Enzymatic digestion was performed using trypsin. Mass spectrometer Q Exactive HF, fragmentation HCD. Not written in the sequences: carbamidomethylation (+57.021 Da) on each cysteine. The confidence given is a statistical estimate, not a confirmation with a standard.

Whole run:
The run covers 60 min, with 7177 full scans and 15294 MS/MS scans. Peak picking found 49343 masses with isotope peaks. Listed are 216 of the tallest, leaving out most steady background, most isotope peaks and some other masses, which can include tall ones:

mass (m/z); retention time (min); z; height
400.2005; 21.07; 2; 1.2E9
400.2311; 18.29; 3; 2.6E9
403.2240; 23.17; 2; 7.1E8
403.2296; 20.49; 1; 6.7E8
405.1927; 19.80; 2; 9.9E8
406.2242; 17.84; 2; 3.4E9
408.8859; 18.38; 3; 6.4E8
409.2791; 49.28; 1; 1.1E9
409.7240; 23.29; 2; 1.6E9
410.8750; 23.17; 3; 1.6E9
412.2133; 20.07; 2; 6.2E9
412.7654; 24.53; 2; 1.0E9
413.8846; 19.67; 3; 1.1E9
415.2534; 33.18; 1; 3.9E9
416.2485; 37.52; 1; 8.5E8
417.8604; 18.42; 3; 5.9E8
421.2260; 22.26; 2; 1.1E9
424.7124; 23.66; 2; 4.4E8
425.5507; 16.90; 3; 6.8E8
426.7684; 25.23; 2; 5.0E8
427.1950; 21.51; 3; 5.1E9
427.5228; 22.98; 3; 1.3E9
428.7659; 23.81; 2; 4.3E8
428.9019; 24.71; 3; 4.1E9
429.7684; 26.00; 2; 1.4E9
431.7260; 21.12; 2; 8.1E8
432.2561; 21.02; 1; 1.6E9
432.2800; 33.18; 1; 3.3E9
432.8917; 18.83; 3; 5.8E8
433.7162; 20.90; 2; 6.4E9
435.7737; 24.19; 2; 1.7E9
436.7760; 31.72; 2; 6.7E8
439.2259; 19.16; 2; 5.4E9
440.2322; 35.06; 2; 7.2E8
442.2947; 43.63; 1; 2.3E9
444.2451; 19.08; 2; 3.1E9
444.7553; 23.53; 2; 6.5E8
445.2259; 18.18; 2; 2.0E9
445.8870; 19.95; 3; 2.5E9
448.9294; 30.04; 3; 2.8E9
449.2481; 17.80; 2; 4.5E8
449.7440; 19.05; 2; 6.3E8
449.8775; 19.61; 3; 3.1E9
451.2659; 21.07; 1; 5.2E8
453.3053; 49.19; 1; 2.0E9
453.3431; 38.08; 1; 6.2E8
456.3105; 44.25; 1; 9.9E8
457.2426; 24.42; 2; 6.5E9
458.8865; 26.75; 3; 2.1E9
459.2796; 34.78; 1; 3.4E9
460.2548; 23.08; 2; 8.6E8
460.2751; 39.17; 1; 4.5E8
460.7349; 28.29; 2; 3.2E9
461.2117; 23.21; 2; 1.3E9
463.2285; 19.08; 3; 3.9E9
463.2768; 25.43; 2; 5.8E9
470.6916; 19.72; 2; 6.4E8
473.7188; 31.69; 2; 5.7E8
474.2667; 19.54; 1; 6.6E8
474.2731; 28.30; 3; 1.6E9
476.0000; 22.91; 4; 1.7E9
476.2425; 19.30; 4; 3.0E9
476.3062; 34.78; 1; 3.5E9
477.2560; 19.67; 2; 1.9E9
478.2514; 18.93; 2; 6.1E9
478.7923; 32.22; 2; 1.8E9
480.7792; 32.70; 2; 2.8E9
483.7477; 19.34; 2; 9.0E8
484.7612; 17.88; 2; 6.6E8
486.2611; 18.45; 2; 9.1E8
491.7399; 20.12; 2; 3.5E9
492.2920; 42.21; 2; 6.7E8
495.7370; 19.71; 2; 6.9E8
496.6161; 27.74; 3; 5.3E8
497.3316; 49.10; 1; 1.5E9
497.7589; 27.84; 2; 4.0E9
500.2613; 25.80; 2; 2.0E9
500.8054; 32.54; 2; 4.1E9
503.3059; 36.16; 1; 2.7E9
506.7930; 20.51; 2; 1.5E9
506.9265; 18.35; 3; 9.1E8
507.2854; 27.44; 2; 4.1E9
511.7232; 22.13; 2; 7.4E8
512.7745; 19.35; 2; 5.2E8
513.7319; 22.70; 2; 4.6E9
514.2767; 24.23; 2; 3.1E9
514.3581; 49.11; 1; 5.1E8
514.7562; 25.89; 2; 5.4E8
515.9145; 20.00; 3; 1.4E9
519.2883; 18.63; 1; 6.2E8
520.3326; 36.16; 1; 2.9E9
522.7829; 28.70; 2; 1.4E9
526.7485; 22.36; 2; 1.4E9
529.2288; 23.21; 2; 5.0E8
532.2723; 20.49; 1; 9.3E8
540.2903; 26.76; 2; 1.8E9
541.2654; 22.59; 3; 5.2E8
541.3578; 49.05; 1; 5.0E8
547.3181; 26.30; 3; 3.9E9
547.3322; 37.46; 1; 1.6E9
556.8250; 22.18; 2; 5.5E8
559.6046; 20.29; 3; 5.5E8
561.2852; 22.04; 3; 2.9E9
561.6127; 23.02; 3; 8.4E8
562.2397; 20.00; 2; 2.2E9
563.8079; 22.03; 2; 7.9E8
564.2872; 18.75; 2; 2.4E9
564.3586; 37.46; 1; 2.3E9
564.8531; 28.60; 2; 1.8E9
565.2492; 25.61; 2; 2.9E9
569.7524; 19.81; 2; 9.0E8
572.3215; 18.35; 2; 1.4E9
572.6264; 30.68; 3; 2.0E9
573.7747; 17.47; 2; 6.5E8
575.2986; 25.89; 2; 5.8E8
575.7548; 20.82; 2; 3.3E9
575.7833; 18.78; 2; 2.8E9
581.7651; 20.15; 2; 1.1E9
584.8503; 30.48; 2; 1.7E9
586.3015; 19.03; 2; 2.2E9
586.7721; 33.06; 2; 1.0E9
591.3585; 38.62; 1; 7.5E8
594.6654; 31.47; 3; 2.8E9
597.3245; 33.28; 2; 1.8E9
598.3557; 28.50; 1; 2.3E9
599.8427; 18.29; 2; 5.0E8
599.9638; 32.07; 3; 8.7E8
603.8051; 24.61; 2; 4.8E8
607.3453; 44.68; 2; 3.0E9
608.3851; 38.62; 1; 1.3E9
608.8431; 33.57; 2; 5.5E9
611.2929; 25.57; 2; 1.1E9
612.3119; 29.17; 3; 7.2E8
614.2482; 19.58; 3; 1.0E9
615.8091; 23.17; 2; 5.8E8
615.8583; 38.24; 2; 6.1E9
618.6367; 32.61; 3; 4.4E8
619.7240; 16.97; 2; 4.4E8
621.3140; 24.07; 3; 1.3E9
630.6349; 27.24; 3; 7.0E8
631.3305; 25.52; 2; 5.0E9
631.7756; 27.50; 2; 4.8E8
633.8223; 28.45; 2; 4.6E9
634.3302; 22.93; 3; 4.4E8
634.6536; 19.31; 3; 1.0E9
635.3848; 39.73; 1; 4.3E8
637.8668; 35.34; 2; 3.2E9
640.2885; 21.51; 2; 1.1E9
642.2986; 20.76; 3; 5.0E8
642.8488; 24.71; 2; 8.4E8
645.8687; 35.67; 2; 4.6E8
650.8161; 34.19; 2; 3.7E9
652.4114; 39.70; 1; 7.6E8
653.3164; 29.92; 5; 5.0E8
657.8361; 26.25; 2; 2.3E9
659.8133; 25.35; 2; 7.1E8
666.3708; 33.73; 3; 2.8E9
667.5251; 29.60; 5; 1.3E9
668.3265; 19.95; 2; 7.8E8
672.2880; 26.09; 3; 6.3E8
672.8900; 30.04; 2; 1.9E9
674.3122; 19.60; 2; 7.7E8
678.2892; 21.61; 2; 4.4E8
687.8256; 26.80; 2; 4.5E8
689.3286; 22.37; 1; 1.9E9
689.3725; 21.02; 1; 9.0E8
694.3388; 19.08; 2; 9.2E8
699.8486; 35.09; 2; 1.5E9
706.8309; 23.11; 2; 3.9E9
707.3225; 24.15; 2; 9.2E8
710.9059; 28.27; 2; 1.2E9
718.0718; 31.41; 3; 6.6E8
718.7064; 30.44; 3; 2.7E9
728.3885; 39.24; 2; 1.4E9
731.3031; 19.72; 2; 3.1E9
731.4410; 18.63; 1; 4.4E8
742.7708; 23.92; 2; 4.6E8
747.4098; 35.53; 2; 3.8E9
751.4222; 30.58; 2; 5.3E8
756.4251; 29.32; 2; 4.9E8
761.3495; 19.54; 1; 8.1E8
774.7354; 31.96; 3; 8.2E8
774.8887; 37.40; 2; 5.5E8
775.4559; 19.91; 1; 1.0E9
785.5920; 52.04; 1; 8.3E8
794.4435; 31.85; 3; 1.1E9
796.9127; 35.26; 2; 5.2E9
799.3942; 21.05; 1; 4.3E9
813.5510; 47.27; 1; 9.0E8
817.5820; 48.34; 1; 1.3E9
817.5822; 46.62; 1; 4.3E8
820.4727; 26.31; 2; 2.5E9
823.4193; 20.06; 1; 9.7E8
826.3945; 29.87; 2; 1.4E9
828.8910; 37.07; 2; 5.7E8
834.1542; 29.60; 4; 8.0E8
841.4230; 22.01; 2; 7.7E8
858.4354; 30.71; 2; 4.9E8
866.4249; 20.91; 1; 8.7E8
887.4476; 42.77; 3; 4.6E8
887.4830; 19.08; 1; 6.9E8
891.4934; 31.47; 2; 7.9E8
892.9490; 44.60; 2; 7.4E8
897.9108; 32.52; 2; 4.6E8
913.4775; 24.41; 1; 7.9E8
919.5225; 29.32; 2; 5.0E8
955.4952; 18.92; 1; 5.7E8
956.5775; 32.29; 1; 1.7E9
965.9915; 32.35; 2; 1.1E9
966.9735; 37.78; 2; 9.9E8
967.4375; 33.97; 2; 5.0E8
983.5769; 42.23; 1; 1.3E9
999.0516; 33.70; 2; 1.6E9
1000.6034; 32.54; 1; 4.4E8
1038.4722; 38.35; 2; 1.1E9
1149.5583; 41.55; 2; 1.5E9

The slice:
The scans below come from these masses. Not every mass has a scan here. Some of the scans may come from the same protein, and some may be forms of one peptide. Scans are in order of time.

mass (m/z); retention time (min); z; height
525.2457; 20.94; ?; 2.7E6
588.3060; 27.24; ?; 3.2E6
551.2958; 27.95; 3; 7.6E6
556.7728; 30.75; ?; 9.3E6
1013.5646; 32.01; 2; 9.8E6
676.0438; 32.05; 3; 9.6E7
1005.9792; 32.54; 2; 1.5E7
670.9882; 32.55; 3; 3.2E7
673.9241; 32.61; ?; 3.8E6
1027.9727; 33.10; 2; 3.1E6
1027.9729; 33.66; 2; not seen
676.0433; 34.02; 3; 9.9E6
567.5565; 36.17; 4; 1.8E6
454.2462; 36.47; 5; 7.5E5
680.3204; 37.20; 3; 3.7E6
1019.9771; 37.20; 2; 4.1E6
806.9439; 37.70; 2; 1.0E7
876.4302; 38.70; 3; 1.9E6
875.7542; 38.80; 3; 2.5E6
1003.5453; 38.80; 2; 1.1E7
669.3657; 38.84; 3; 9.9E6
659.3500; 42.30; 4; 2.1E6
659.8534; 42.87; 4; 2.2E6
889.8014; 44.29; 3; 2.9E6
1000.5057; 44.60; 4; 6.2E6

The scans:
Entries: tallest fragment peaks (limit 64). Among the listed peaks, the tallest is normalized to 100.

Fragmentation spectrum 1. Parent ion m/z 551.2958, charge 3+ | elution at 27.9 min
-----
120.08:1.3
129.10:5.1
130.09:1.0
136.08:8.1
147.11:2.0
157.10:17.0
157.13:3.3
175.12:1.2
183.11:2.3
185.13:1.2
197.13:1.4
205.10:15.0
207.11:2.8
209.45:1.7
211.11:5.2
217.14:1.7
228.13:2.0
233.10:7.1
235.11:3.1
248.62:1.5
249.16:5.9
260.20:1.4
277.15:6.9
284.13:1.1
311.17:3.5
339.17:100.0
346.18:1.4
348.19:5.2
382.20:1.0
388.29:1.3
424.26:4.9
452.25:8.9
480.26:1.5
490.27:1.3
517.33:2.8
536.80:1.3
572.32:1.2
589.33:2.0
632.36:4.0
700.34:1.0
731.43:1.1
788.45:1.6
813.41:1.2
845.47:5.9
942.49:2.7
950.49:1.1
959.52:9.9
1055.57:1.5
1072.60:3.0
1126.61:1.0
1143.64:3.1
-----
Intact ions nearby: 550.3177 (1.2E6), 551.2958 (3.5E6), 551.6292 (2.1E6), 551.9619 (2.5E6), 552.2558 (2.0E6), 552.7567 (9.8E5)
Identified fragments: 147.11 is y1 +K, 260.20 is y2 +L, 388.29 is y3 +K, 517.33 is y4 +E, 632.36 is y5 +D, 731.43 is y6 +V, 788.45 is y7 +G, 845.47 is y8 +G, 959.52 is y9 +N, 480.26 is y9++, 1072.60 is y10 +I, 536.80 is y10++, 1143.64 is y11 +A, 572.32 is y11++, 233.10 is b2 +TM, 346.18 is b3 +L, 129.10 is y1-H2O, 130.09 is y1-NH3, 942.49 is y9-NH3, 1055.57 is y10-NH3, 1126.61 is y11-NH3, 205.10 is a2, 348.19 is int. LYA, 136.08 is imm. Y
Call: TMLYAINGGVDEKLK
Assignment confidence: very strong

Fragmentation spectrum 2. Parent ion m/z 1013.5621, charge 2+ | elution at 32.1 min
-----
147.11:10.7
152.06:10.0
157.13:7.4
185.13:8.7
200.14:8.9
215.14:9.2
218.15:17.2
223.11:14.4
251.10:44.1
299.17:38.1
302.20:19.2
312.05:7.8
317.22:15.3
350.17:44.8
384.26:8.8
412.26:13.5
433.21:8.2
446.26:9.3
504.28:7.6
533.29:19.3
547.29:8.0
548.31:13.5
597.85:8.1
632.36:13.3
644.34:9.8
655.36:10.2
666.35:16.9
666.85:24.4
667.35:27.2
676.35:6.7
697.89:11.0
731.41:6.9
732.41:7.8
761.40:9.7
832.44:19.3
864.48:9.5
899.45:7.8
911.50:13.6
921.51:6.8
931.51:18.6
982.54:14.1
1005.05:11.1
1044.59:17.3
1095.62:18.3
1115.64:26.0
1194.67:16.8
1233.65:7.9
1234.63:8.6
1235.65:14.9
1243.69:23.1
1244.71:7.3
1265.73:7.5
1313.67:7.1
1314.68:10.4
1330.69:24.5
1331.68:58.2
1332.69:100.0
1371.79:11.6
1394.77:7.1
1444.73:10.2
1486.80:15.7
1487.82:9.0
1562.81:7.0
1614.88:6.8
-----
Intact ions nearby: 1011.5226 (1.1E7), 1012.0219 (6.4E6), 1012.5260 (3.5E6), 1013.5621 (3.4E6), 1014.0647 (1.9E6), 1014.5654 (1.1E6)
Identified fragments: 147.11 is y1 +K, 218.15 is y2 +A, 317.22 is y3 +V, 446.26 is y4 +E, 533.29 is y5 +S, 632.36 is y6 +V, 761.40 is y7 +E, 832.44 is y8 +A, 931.51 is y9 +V, 1044.59 is y10 +I, 1115.64 is y11 +A, 1243.69 is y12 +Q, 1371.79 is y13 +K, 1486.80 is y14 +D, 1614.88 is y15 +Q, 864.48 is y16++ +L, 921.51 is y17++ +N, 185.13 is b2 +AL, 299.17 is b3 +N, 412.26 is b4 +L, 911.50 is b8, 982.54 is b9 +A, 1095.62 is b10 +I, 548.31 is b10++, 1194.67 is b11 +V, 597.85 is b11++, 1265.73 is b12 +A, 1394.77 is b13 +E, 697.89 is b13++, 200.14 is y2-H2O, 157.13 is a2, 384.26 is a4, 1005.05 is prec-NH3++
Call: ALNLQDKQAIVAEVSEVAK
Assignment confidence: very strong

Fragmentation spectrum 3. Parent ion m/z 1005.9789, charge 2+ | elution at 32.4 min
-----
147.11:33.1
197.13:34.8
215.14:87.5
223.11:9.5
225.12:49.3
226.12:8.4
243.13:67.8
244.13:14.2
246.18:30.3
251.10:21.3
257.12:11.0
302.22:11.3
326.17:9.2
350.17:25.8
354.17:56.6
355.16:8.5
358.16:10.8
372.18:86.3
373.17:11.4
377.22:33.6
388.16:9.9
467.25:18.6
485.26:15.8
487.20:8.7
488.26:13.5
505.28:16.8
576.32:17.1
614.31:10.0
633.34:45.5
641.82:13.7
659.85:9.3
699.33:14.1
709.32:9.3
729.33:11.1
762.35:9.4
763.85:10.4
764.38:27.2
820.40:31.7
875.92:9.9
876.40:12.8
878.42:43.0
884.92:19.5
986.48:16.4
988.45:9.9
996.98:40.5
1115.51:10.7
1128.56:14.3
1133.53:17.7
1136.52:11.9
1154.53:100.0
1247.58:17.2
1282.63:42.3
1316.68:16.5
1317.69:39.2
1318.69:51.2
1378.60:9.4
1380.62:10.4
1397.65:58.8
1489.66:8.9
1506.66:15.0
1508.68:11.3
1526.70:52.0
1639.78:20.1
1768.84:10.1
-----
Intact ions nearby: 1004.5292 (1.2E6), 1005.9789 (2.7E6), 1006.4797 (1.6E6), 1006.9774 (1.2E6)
Identified fragments: 147.11 is y1 +K, 246.18 is y2 +V, 377.22 is y3 +M, 505.28 is y4 +Q, 576.32 is y5 +A, 633.34 is y6 +G, 764.38 is y7 +M, 878.42 is y8 +N, 1154.53 is y10 +FE, 1282.63 is y11 +K, 641.82 is y11++, 1397.65 is y12 +D, 699.33 is y12++, 1526.70 is y13 +E, 763.85 is y13++, 1639.78 is y14 +L, 820.40 is y14++, 1768.84 is y15 +E, 884.92 is y15++, 243.13 is b2 +EI, 372.18 is b3 +E, 485.26 is b4 +L, 614.31 is b5 +E, 729.33 is b6 +D, 1133.53 is b9 +KFE, 1247.58 is b10 +N, 1378.60 is b11 +M, 1506.66 is b13 +GA, 488.26 is y4-NH3, 1136.52 is y10-H2O, 1380.62 is y12-NH3, 1508.68 is y13-H2O, 875.92 is y15-H2O++, 876.40 is y15-NH3++, 225.12 is b2-H2O, 354.17 is b3-H2O, 467.25 is b4-H2O, 986.48 is b8-H2O, 1115.51 is b9-H2O, 709.32 is b12-H2O++, 1489.66 is b13-NH3, 215.14 is a2, 996.98 is prec-H2O++, 244.13 is int. DK, 257.12 is int. GAQ, 355.16 is int. EDK-H2O, 358.16 is int. LED, 373.17 is int. EDK, 388.16 is int. MGAQ, 487.20 is int. ELED
Call: EIELEDKFENMGAQMVK
Assignment confidence: very strong

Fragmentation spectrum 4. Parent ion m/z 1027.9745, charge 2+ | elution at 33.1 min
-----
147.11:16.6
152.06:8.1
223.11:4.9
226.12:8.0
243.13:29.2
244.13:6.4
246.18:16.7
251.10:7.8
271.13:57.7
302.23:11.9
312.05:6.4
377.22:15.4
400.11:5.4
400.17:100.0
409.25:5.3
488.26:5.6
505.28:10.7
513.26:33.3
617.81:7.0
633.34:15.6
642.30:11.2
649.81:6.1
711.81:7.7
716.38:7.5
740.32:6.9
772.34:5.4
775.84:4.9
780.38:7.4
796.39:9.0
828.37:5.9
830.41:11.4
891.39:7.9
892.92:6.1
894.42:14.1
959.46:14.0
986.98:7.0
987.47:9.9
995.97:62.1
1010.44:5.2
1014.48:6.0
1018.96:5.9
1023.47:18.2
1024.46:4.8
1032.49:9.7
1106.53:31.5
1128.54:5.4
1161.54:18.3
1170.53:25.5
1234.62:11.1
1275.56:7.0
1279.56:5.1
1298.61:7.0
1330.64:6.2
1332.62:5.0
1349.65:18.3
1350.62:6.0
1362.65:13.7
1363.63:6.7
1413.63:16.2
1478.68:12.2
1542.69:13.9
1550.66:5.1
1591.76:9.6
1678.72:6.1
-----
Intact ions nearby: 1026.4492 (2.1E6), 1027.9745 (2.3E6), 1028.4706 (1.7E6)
Against scan 3, the neutral mass is about 43.99 Da heavier. The peaks in common include that scan's y1, y2, y3, y4 and y6. Moved by the same mass: scan 3's b13 to 1550.66.
Identified fragments: 147.11 is y1 +K, 246.18 is y2 +V, 377.22 is y3 +M, 505.28 is y4 +Q, 633.34 is y6 +GA, 780.38 is y7 +M(ox), 894.42 is y8 +N, 1023.47 is y9 +E, 1170.53 is y10 +F, 1298.61 is y11 +K, 649.81 is y11++, 1413.63 is y12 +D, 1542.69 is y13 +E, 892.92 is y15++ +EL, 271.13 is b2 +(fo)-EI, 400.17 is b3 +E, 513.26 is b4 +L, 642.30 is b5 +E, 1032.49 is b8 +DKF, 1161.54 is b9 +E, 1275.56 is b10 +N, 711.81 is b11++ +M(ox), 740.32 is b12++ +G, 1550.66 is b13 +A, 775.84 is b13++, 1678.72 is b14 +Q, 488.26 is y4-NH3, 716.38 is y7-CH4SO, 830.41 is y8-CH4SO, 959.46 is y9-CH4SO, 1106.53 is y10-CH4SO, 1234.62 is y11-CH4SO, 617.81 is y11-CH4SO++, 1349.65 is y12-CH4SO, 1014.48 is b8-H2O, 243.13 is a2, 995.97 is prec-CH4SO++, 1018.96 is prec-H2O++, 244.13 is int. DK
Call: (fo)-EIELEDKFENM(ox)GAQMVK
Assignment confidence: strong

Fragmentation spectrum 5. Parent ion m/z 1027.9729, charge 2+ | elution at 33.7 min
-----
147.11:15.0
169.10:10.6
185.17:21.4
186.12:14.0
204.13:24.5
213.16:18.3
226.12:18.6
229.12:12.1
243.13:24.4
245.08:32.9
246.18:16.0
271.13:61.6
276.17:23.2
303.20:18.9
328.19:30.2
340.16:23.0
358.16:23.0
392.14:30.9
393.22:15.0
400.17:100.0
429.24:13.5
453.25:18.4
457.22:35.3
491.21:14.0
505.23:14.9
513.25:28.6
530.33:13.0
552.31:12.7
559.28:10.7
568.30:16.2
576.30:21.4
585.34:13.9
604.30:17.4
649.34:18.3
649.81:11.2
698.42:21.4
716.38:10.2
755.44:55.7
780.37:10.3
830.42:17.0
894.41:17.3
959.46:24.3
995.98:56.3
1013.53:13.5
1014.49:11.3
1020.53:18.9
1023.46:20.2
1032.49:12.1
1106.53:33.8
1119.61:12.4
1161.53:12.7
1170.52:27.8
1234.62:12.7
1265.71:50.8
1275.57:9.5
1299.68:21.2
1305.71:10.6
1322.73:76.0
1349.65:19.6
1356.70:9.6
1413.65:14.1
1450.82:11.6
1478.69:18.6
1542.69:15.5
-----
The same precursor as scan 4. A modification may sit on another residue here, which would move the fragments between the two sites. Recurring here: scan 4's y2, y7, y8, y9, y10, y11++, y12 and y13.
Identified fragments: 147.11 is y1 +K, 246.18 is y2 +V, 393.22 is y3 +M(ox), 649.34 is y6 +GAQ, 780.37 is y7 +M, 894.41 is y8 +N, 1023.46 is y9 +E, 1170.52 is y10 +F, 649.81 is y11++ +K, 1413.65 is y12 +D, 1542.69 is y13 +E, 271.13 is b2 +(fo)-EI, 400.17 is b3 +E, 513.25 is b4 +L, 1032.49 is b8, 1161.53 is b9 +E, 1275.57 is b10 +N, 585.34 is y6-CH4SO, 716.38 is y7-CH4SO, 959.46 is y9-CH4SO, 1106.53 is y10-CH4SO, 1234.62 is y11-CH4SO, 1349.65 is y12-CH4SO, 1478.69 is y13-CH4SO, 1014.49 is b8-H2O, 243.13 is a2, 995.98 is prec-CH4SO++, 358.16 is int. LED
Call: (fo)-EIELEDKFENMGAQM(ox)VK
Assignment confidence: strong

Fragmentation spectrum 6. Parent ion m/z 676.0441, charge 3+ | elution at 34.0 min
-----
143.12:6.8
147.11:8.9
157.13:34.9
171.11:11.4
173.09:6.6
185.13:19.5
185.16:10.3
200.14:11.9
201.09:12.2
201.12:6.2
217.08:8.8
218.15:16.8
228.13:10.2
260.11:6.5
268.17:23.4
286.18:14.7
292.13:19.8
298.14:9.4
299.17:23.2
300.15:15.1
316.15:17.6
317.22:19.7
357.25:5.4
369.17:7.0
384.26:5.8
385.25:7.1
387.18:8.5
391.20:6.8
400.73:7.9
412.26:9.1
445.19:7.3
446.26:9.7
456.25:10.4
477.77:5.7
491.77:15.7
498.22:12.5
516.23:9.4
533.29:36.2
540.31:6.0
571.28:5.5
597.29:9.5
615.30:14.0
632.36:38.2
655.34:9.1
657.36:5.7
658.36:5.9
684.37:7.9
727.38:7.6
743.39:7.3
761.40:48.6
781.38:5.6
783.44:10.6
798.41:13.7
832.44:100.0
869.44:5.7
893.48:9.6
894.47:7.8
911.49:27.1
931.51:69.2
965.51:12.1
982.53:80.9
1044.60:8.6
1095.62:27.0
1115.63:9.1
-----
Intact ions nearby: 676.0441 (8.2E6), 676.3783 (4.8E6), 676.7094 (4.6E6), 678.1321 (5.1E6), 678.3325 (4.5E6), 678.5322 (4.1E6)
Same neutral mass as scan 2, in a different charge state, but 2 min later. The peaks in common include scan 2's y4, y5, y6, y7, y8, y9, y10 and y11.
Identified fragments: 147.11 is y1 +K, 218.15 is y2 +A, 317.22 is y3 +V, 446.26 is y4 +E, 533.29 is y5 +S, 632.36 is y6 +V, 761.40 is y7 +E, 832.44 is y8 +A, 931.51 is y9 +V, 1044.60 is y10 +I, 1115.63 is y11 +A, 185.13 is b2 +AL, 299.17 is b3 +N, 412.26 is b4 +L, 540.31 is b5 +Q, 655.34 is b6 +D, 783.44 is b7 +K, 911.49 is b8 +Q, 456.25 is b8++, 982.53 is b9 +A, 491.77 is b9++, 1095.62 is b10 +I, 200.14 is y2-H2O, 201.12 is y2-NH3, 743.39 is y7-H2O, 893.48 is b8-H2O, 894.47 is b8-NH3, 965.51 is b9-NH3, 157.13 is a2, 384.26 is a4, 143.12 is int. VA-CO, 171.11 is int. VA, 173.09 is int. AE-CO, 201.09 is int. AE, 217.08 is int. SE, 228.13 is int. LN, 298.14 is int. EVS-H2O, 300.15 is int. VAE, 316.15 is int. EVS, 445.19 is int. EVSE
Call: ALNLQDKQAIVAEVSEVAK
Assignment confidence: very strong

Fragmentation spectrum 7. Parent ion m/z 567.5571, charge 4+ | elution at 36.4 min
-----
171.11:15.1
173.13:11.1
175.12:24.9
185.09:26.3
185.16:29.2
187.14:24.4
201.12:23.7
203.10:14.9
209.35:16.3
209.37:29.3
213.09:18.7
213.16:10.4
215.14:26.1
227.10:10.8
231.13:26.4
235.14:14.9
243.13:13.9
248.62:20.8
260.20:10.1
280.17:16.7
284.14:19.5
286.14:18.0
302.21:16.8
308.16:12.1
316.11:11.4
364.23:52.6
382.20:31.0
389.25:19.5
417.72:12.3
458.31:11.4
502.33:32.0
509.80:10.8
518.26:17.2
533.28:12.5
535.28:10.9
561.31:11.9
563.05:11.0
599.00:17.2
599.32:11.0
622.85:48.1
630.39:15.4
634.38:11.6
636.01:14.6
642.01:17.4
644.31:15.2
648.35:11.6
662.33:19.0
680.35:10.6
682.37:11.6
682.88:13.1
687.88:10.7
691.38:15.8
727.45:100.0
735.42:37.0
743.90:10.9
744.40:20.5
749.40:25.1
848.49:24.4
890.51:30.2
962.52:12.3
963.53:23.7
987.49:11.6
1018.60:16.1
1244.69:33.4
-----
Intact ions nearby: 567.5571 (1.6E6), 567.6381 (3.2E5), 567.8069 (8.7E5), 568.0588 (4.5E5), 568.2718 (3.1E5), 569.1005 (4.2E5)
Identified fragments: 175.12 is y1 +R, 389.25 is y3 +TI, 502.33 is y4 +L, 630.39 is y5 +Q, 727.45 is y6 +P, 364.23 is y6++, 890.51 is y7 +Y, 1018.60 is y8 +K, 509.80 is y8++, 1244.69 is y10 +PE, 622.85 is y10++, 691.38 is y11++ +H, 599.00 is y15+++, 962.52 is y16++ +E, 642.01 is y16+++, 682.37 is y11-H2O++, 682.88 is y11-NH3++, 213.09 is b2-H2O, 680.35 is b12-H2O++, 203.10 is a2, 563.05 is prec-H2O++++, 171.11 is int. AV, 187.14 is int. TL-CO, 215.14 is int. TL, 227.10 is int. PE, 243.13 is int. LE, 286.14 is int. DAV, 316.11 is int. EDA, 518.26 is int. PEKY
Call: ETLEDAVKHPEKYPQLTIR
Assignment confidence: very strong

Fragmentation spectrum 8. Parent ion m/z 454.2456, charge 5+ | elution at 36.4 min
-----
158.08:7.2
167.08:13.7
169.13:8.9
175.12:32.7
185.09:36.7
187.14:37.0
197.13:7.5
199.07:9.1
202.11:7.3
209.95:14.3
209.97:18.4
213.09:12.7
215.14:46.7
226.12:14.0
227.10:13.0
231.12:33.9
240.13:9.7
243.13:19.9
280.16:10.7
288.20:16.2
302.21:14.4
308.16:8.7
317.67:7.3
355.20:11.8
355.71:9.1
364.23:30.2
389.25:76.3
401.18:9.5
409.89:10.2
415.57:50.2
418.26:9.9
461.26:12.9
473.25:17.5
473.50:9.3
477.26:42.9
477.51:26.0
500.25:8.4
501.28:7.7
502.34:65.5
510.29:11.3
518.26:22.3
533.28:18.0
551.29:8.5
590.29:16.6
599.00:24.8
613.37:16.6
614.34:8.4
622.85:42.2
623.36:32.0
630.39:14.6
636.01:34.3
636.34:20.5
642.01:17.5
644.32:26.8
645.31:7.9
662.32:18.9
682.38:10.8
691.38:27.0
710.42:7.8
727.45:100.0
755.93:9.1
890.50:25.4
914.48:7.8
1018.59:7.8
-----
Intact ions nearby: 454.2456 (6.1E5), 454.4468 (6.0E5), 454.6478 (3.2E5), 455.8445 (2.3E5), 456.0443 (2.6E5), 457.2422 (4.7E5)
Same neutral mass as scan 7, in a different charge state and at about the same time. Recurring here: scan 7's y6, y6++, y7, y8, y10++, y11++, y15+++ and y16+++.
Identified fragments: 175.12 is y1 +R, 288.20 is y2 +I, 389.25 is y3 +T, 502.34 is y4 +L, 630.39 is y5 +Q, 727.45 is y6 +P, 364.23 is y6++, 890.50 is y7 +Y, 1018.59 is y8 +K, 622.85 is y10++ +PE, 415.57 is y10+++, 691.38 is y11++ +H, 461.26 is y11+++, 599.00 is y15+++, 642.01 is y16+++ +E, 613.37 is y5-NH3, 710.42 is y6-NH3, 355.71 is y6-NH3++, 614.34 is y10-NH3++, 682.38 is y11-H2O++, 213.09 is b2-H2O, 187.14 is int. TL-CO, 197.13 is int. TL-H2O, 215.14 is int. TL, 226.12 is int. PQ, 227.10 is int. PE, 243.13 is int. LE, 355.20 is int. PEK, 518.26 is int. PEKY
Call: ETLEDAVKHPEKYPQLTIR
Assignment confidence: very strong

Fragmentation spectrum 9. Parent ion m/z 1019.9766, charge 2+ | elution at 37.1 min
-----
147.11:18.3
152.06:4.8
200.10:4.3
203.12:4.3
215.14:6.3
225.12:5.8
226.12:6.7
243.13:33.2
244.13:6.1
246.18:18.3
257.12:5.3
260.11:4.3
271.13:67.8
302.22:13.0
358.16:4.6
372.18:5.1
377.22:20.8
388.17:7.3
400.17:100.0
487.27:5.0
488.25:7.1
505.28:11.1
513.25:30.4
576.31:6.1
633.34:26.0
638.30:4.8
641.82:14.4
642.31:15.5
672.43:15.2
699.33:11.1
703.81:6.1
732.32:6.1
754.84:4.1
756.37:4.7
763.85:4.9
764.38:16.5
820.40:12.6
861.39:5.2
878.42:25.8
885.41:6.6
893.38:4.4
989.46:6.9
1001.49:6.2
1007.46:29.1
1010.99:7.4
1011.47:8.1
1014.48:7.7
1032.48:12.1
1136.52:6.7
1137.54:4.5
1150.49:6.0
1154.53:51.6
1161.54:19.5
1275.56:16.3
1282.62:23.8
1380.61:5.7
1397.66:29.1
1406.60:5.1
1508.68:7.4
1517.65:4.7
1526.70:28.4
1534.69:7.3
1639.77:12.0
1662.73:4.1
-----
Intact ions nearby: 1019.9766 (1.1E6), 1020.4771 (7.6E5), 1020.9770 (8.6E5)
Relative to scan 5, this peptide measures about 15.99 Da lighter. The peaks in common include that scan's b2, b3, b4, b8, b9, b10, y1 and y2. Moved by the same mass: that scan's y3 to 377.22, y6 to 633.34, y7 to 764.38, y8 to 878.42, y9 to 1007.46.
Identified fragments: 147.11 is y1 +K, 246.18 is y2 +V, 377.22 is y3 +M, 505.28 is y4 +Q, 576.31 is y5 +A, 633.34 is y6 +G, 764.38 is y7 +M, 878.42 is y8 +N, 1007.46 is y9 +E, 1154.53 is y10 +F, 1282.62 is y11 +K, 641.82 is y11++, 1397.66 is y12 +D, 699.33 is y12++, 1526.70 is y13 +E, 763.85 is y13++, 1639.77 is y14 +L, 820.40 is y14++, 271.13 is b2 +(fo)-EI, 400.17 is b3 +E, 513.25 is b4 +L, 642.31 is b5 +E, 885.41 is b7 +DK, 1032.48 is b8 +F, 1161.54 is b9 +E, 1275.56 is b10 +N, 638.30 is b10++, 1406.60 is b11 +M, 703.81 is b11++, 732.32 is b12++ +G, 1534.69 is b13 +A, 1662.73 is b14 +Q, 487.27 is y4-H2O, 488.25 is y4-NH3, 861.39 is y8-NH3, 989.46 is y9-H2O, 1136.52 is y10-H2O, 1380.61 is y12-NH3, 1508.68 is y13-H2O, 754.84 is y13-H2O++, 1014.48 is b8-H2O, 1517.65 is b13-NH3, 243.13 is a2, 372.18 is a3, 1010.99 is prec-H2O++, 1011.47 is prec-NH3++, 200.10 is int. AQ, 244.13 is int. DK, 257.12 is int. GAQ, 260.11 is int. QM, 358.16 is int. LED, 388.17 is int. MGAQ
Call: (fo)-EIELEDKFENMGAQMVK
Assignment confidence: strong

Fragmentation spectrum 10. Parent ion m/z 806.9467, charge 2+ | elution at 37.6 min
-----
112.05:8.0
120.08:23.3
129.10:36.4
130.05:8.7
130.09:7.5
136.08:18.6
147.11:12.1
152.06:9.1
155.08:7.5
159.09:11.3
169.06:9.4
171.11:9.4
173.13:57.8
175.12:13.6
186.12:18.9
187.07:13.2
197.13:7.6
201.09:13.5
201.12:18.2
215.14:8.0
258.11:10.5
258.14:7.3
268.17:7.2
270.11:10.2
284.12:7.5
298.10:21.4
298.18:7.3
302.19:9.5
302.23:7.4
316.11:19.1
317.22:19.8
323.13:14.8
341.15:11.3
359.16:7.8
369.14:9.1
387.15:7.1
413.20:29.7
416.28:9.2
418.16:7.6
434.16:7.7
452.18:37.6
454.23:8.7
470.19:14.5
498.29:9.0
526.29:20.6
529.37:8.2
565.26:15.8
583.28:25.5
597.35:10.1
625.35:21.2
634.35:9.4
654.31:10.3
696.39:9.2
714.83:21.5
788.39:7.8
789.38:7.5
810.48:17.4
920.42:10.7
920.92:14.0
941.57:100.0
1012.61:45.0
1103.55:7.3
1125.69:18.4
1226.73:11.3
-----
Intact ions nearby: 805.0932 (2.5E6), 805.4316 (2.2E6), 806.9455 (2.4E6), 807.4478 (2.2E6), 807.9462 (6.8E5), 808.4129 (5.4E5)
Identified fragments: -
Call: unknown

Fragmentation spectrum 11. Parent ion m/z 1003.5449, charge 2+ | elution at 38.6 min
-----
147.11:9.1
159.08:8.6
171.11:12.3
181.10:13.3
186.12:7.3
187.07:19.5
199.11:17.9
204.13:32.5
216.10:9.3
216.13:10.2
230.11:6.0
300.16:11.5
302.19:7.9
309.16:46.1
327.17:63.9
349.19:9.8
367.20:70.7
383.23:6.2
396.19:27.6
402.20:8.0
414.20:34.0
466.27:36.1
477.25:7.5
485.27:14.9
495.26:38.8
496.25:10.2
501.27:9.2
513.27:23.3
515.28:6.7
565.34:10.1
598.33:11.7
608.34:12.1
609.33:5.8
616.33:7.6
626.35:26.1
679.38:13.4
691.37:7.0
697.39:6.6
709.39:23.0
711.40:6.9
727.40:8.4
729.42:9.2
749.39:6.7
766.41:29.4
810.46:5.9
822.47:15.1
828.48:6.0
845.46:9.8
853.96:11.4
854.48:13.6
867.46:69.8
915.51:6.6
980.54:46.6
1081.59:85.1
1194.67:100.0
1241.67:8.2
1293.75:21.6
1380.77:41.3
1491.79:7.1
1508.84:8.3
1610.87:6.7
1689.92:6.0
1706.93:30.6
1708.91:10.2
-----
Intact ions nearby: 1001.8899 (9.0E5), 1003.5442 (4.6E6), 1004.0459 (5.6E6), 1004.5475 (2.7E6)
Identified fragments: 147.11 is y1 +K, 204.13 is y2 +G, 367.20 is y3 +Y, 466.27 is y4 +V, 565.34 is y5 +V, 679.38 is y6 +N, 766.41 is y7 +S, 867.46 is y8 +T, 980.54 is y9 +I, 1081.59 is y10 +T, 1194.67 is y11 +L, 1293.75 is y12 +V, 1380.77 is y13 +S, 1508.84 is y14 +Q, 1706.93 is y16 +PT, 853.96 is y16++, 187.07 is b2 +N(deam)A, 300.16 is b3 +I, 186.12 is y2-H2O, 349.19 is y3-H2O, 749.39 is y7-NH3, 1491.79 is y14-NH3, 845.46 is y16-NH3++, 159.08 is a2, 171.11 is int. PT-CO, 181.10 is int. PT-H2O, 199.11 is int. PT, 216.10 is int. QS, 230.11 is int. TQ, 309.16 is int. PTQ-H2O, 327.17 is int. PTQ, 383.23 is int. AIPT, 402.20 is int. TSNV, 414.20 is int. PTQS, 513.27 is int. PTQSV, 626.35 is int. PTQSVL
Call: N(deam)AIPTQSVLTITSNVVYGK
Assignment confidence: strong

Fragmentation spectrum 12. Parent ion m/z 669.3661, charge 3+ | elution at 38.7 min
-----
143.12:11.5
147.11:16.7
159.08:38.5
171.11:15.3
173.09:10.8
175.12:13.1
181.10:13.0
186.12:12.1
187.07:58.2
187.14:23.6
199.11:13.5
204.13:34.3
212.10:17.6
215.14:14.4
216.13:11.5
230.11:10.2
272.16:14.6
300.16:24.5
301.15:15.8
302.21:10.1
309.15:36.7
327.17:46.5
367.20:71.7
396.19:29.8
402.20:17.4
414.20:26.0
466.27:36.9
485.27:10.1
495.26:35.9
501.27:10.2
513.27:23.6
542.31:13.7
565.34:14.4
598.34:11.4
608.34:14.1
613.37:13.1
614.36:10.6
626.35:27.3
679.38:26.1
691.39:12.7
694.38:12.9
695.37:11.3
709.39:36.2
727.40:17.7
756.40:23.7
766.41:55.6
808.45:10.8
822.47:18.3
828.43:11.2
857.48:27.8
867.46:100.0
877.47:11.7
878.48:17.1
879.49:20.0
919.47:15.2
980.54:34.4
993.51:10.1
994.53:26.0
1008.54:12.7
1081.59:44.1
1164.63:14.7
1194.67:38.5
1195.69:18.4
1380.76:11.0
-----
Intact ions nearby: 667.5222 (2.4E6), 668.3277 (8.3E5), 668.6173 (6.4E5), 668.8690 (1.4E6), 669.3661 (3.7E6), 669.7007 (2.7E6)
The same neutral mass as scan 11, at another charge and at about the same time. Shared peaks include scan 11's y5, y6, y7, y8, y9, y10, y11 and y13.
Identified fragments: 147.11 is y1 +K, 204.13 is y2 +G, 367.20 is y3 +Y, 466.27 is y4 +V, 565.34 is y5 +V, 679.38 is y6 +N, 766.41 is y7 +S, 867.46 is y8 +T, 980.54 is y9 +I, 1081.59 is y10 +T, 1194.67 is y11 +L, 1380.76 is y13 +SV, 187.07 is b2 +N(deam)A, 300.16 is b3 +I, 186.12 is y2-H2O, 1008.54 is b10-H2O, 159.08 is a2, 272.16 is a3, 171.11 is int. PT-CO, 181.10 is int. PT-H2O, 187.14 is int. LT-CO, 199.11 is int. PT, 212.10 is int. TQ-H2O, 215.14 is int. LT, 230.11 is int. TQ, 301.15 is int. SNV, 309.15 is int. PTQ-H2O, 327.17 is int. PTQ, 402.20 is int. TSNV, 414.20 is int. PTQS, 513.27 is int. PTQSV, 626.35 is int. PTQSVL
Call: N(deam)AIPTQSVLTITSNVVYGK
Assignment confidence: strong

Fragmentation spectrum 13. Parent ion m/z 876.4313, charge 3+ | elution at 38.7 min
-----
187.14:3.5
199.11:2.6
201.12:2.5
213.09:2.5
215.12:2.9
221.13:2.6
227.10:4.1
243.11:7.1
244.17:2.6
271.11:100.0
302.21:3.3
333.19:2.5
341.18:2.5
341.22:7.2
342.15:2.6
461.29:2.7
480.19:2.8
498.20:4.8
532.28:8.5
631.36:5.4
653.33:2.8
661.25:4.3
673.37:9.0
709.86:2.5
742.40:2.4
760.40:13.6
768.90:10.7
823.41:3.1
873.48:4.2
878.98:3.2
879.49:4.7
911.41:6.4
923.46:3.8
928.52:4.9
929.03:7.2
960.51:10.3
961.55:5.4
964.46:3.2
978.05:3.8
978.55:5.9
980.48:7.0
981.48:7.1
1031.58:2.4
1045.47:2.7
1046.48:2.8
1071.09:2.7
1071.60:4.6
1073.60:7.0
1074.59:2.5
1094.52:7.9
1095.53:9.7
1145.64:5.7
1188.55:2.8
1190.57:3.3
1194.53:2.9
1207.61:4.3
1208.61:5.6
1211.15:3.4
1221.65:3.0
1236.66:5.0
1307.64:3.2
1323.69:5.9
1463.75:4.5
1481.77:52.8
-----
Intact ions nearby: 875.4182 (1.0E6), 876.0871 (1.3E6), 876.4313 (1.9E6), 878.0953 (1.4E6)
Identified fragments: 532.28 is y6, 631.36 is y7 +V, 760.40 is y8 +E, 923.46 is y9 +Y, 980.48 is y10 +G, 1094.52 is y11 +N, 1207.61 is y12 +I, 1188.55 is b12, 981.48 is y10 M+1, 1095.53 is y11 M+1, 1208.61 is y12 M+1
Call: AAPETAIANAYDMVINGYEVGGGSVR selected as M+2
Assignment confidence: strong

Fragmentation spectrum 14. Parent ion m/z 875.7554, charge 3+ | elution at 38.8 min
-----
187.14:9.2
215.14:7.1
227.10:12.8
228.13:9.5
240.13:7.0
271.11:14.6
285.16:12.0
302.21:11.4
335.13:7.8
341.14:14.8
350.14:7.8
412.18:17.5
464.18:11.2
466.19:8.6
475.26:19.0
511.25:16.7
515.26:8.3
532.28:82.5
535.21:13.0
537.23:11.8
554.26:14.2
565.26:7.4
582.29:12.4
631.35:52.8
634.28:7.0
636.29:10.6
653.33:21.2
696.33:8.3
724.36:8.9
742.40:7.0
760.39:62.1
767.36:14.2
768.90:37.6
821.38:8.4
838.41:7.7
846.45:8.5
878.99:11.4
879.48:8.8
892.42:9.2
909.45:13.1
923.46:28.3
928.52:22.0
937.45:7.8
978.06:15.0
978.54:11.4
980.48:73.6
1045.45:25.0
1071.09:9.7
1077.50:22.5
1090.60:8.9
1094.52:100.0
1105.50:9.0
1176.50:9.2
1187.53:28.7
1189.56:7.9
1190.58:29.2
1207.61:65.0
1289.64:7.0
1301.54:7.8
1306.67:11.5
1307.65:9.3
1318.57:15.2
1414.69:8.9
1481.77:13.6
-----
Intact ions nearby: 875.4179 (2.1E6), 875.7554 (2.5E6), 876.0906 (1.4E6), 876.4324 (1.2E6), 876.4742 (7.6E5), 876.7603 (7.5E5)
Identified fragments: 475.26 is y5, 532.28 is y6 +G, 631.35 is y7 +V, 760.39 is y8 +E, 923.46 is y9 +Y, 980.48 is y10 +G, 1094.52 is y11 +N, 1207.61 is y12 +I, 1306.67 is y13 +V, 240.13 is b3 +AAP, 515.26 is y6-NH3, 1077.50 is y11-NH3, 1190.58 is y12-NH3, 1289.64 is y13-NH3, 227.10 is int. PE, 228.13 is int. IN, 285.16 is int. ING, 335.13 is int. NGY, 350.14 is int. AYD, 464.18 is int. NAYD
Call: AAPETAIANAYDMVINGYEVGGGSVR
Assignment confidence: strong

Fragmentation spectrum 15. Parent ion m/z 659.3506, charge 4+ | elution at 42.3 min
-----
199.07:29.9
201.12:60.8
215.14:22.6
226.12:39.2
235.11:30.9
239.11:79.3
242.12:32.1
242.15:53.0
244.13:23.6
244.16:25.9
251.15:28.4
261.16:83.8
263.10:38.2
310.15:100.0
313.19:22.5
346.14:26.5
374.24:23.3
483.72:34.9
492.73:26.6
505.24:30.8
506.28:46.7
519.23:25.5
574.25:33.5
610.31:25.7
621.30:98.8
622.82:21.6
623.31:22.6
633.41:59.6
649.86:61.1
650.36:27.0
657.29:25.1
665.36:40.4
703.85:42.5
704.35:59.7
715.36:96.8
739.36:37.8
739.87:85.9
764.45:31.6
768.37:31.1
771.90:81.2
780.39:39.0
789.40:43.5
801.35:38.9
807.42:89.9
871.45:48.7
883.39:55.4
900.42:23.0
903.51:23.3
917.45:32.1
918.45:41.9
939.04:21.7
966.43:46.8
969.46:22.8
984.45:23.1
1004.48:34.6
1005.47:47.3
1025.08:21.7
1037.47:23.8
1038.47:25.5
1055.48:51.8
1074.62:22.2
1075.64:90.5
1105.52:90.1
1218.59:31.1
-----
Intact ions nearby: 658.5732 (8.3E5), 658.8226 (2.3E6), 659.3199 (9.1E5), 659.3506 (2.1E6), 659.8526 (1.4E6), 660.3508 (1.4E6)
Identified fragments: 622.82 is y11++, 715.36 is y13++ +NA, 771.90 is y14++ +I, 807.42 is y15++ +A, 871.45 is y16++ +Q, 251.15 is b2 +LH, 633.41 is b6, 764.45 is b7 +M, 917.45 is y8-NH3
Call: LHILGVMEQAINAPRGDISQ(deam)FAPR
Assignment confidence: weak
Close rivals: LHILGVMEQAIN(deam)APRGDISQFAPR [very weak]

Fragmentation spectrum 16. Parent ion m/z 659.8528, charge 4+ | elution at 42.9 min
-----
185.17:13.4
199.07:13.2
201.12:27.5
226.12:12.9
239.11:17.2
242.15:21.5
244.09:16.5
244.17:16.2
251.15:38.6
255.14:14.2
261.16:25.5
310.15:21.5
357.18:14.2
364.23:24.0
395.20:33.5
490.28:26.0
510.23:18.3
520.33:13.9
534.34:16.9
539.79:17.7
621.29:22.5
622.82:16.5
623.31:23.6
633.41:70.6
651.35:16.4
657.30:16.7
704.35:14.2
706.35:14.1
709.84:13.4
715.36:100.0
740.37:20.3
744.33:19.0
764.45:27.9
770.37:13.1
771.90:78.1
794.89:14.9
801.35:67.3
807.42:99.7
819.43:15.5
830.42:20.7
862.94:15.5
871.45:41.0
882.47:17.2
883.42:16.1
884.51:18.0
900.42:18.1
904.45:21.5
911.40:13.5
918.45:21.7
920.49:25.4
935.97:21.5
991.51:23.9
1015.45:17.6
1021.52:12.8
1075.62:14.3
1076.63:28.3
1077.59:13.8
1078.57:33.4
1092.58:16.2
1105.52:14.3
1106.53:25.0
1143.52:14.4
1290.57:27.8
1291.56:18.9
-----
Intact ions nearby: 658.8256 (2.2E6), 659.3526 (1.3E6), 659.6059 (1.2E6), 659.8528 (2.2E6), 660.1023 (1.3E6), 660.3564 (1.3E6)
Identified fragments: 490.28 is y4, 706.35 is y6 +SQ(deam), 819.43 is y7 +I, 622.82 is y11++, 715.36 is y13++ +NA, 771.90 is y14++ +I, 807.42 is y15++ +A, 871.45 is y16++ +Q, 935.97 is y17++ +E, 251.15 is b2 +LH, 364.23 is b3 +I, 534.34 is b5 +LG, 633.41 is b6 +V, 764.45 is b7 +M, 1092.58 is b10 +EQA, 255.14 is y2-NH3, 862.94 is y16-NH3++, 651.35 is b12-H2O++, 201.12 is int. IS
Call: LHILGVMEQAINAPRGDISQ(deam)FAPR selected as M+2
Assignment confidence: weak

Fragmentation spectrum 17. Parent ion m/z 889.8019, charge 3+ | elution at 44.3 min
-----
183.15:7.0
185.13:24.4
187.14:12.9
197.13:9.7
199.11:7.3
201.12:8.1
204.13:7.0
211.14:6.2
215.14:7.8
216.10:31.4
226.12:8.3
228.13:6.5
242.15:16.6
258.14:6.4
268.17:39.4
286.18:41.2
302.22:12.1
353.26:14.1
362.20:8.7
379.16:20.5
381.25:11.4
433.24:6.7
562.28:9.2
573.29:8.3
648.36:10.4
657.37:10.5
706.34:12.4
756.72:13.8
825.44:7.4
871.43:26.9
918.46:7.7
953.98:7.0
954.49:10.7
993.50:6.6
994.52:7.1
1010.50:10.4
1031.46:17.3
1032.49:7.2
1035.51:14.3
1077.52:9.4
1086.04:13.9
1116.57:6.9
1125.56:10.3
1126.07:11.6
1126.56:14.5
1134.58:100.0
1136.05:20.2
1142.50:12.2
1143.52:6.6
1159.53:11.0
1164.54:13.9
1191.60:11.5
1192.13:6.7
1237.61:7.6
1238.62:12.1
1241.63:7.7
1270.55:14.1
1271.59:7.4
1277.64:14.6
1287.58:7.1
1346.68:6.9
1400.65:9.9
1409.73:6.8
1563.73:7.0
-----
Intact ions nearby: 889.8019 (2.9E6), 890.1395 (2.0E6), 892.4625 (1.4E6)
Identified fragments: 204.13 is y2 +GK, 362.20 is y4 +SA, 433.24 is y5 +A, 562.28 is y6 +E, 993.50 is y10, 1237.61 is y12 +LM, 953.98 is y18++, 1035.51 is y19++ +Y, 1086.04 is y20++ +T, 1134.58 is y21++ +P, 1241.63 is y23++ +TL, 185.13 is b2 +LA, 286.18 is b3 +T, 258.14 is y3-NH3, 1077.52 is y20-NH3++, 1125.56 is y21-H2O++, 1126.07 is y21-NH3++, 268.17 is b3-H2O, 381.25 is b4-H2O, 183.15 is int. LP-CO, 187.14 is int. TL-CO, 197.13 is int. TL-H2O, 199.11 is int. PT, 211.14 is int. LP, 215.14 is int. TL, 216.10 is int. SAG, 1238.62 is y12 M+1
Call: LATLPTYEEAIARLMATMKEASAGK selected as M+1
Assignment confidence: very strong

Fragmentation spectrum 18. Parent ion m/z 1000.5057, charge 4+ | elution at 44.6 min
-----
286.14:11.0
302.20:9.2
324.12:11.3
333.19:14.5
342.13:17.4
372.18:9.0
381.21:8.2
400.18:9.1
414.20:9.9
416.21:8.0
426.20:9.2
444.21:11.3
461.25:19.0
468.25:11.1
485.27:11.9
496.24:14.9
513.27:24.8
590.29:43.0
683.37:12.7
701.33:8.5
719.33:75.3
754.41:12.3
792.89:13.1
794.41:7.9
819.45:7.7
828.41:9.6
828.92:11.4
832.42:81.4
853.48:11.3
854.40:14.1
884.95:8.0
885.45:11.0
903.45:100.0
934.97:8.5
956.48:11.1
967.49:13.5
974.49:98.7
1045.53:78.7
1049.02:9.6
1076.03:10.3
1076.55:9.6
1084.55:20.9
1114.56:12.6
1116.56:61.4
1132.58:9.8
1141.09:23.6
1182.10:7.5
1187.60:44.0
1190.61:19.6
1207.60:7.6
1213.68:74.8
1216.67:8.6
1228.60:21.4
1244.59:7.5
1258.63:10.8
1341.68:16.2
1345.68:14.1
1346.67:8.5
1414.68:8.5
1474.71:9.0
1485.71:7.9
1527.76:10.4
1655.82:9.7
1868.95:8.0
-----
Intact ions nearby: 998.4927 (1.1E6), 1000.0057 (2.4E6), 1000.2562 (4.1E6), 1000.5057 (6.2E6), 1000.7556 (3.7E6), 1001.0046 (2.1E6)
Identified fragments: 333.19 is y3 +ASR, 461.25 is y4 +Q, 590.29 is y5 +E, 719.33 is y6 +E, 832.42 is y7 +L, 903.45 is y8 +A, 974.49 is y9 +A, 1045.53 is y10 +A, 1116.56 is y11 +A, 1187.60 is y12 +A, 1258.63 is y13 +A, 1345.68 is y14 +S, 1474.71 is y15 +E, 286.14 is b3 +GID, 414.20 is b4 +Q, 513.27 is b5 +V, 683.37 is b7 +GL, 754.41 is b8 +A, 853.48 is b9 +V, 956.48 is b18++, 1049.02 is b20++ +NA, 701.33 is y6-H2O, 885.45 is y8-H2O, 1341.68 is y26-H2O++, 496.24 is b5-NH3, 485.27 is a5, 372.18 is int. LEE, 400.18 is int. DQVG
Call: GIDQVGLAVAEMDRVTQQNASLVEESAAAAAALEEQASR
Assignment confidence: strong

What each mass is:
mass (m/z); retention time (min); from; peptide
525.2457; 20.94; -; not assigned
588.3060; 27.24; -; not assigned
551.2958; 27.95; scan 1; TMLYAINGGVDEKLK
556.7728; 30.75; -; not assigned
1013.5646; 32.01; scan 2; ALNLQDKQAIVAEVSEVAK
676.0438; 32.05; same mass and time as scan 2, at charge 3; ALNLQDKQAIVAEVSEVAK
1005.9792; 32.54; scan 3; EIELEDKFENMGAQMVK
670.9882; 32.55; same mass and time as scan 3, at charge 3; EIELEDKFENMGAQMVK
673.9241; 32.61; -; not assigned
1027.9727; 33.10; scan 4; (fo)-EIELEDKFENM(ox)GAQMVK
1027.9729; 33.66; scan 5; (fo)-EIELEDKFENMGAQM(ox)VK
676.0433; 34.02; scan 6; ALNLQDKQAIVAEVSEVAK
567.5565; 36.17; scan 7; ETLEDAVKHPEKYPQLTIR
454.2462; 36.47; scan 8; ETLEDAVKHPEKYPQLTIR
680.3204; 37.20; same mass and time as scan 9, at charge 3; (fo)-EIELEDKFENMGAQMVK
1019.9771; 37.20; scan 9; (fo)-EIELEDKFENMGAQMVK
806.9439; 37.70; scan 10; not assigned
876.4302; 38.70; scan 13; AAPETAIANAYDMVINGYEVGGGSVR selected as M+2
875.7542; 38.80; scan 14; AAPETAIANAYDMVINGYEVGGGSVR
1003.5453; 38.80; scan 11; N(deam)AIPTQSVLTITSNVVYGK
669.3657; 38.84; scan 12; N(deam)AIPTQSVLTITSNVVYGK
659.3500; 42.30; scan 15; LHILGVMEQAINAPRGDISQ(deam)FAPR (uncertain)
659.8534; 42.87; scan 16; LHILGVMEQAINAPRGDISQ(deam)FAPR selected as M+2 (uncertain)
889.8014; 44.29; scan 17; LATLPTYEEAIARLMATMKEASAGK selected as M+1
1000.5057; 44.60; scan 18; GIDQVGLAVAEMDRVTQQNASLVEESAAAAAALEEQASR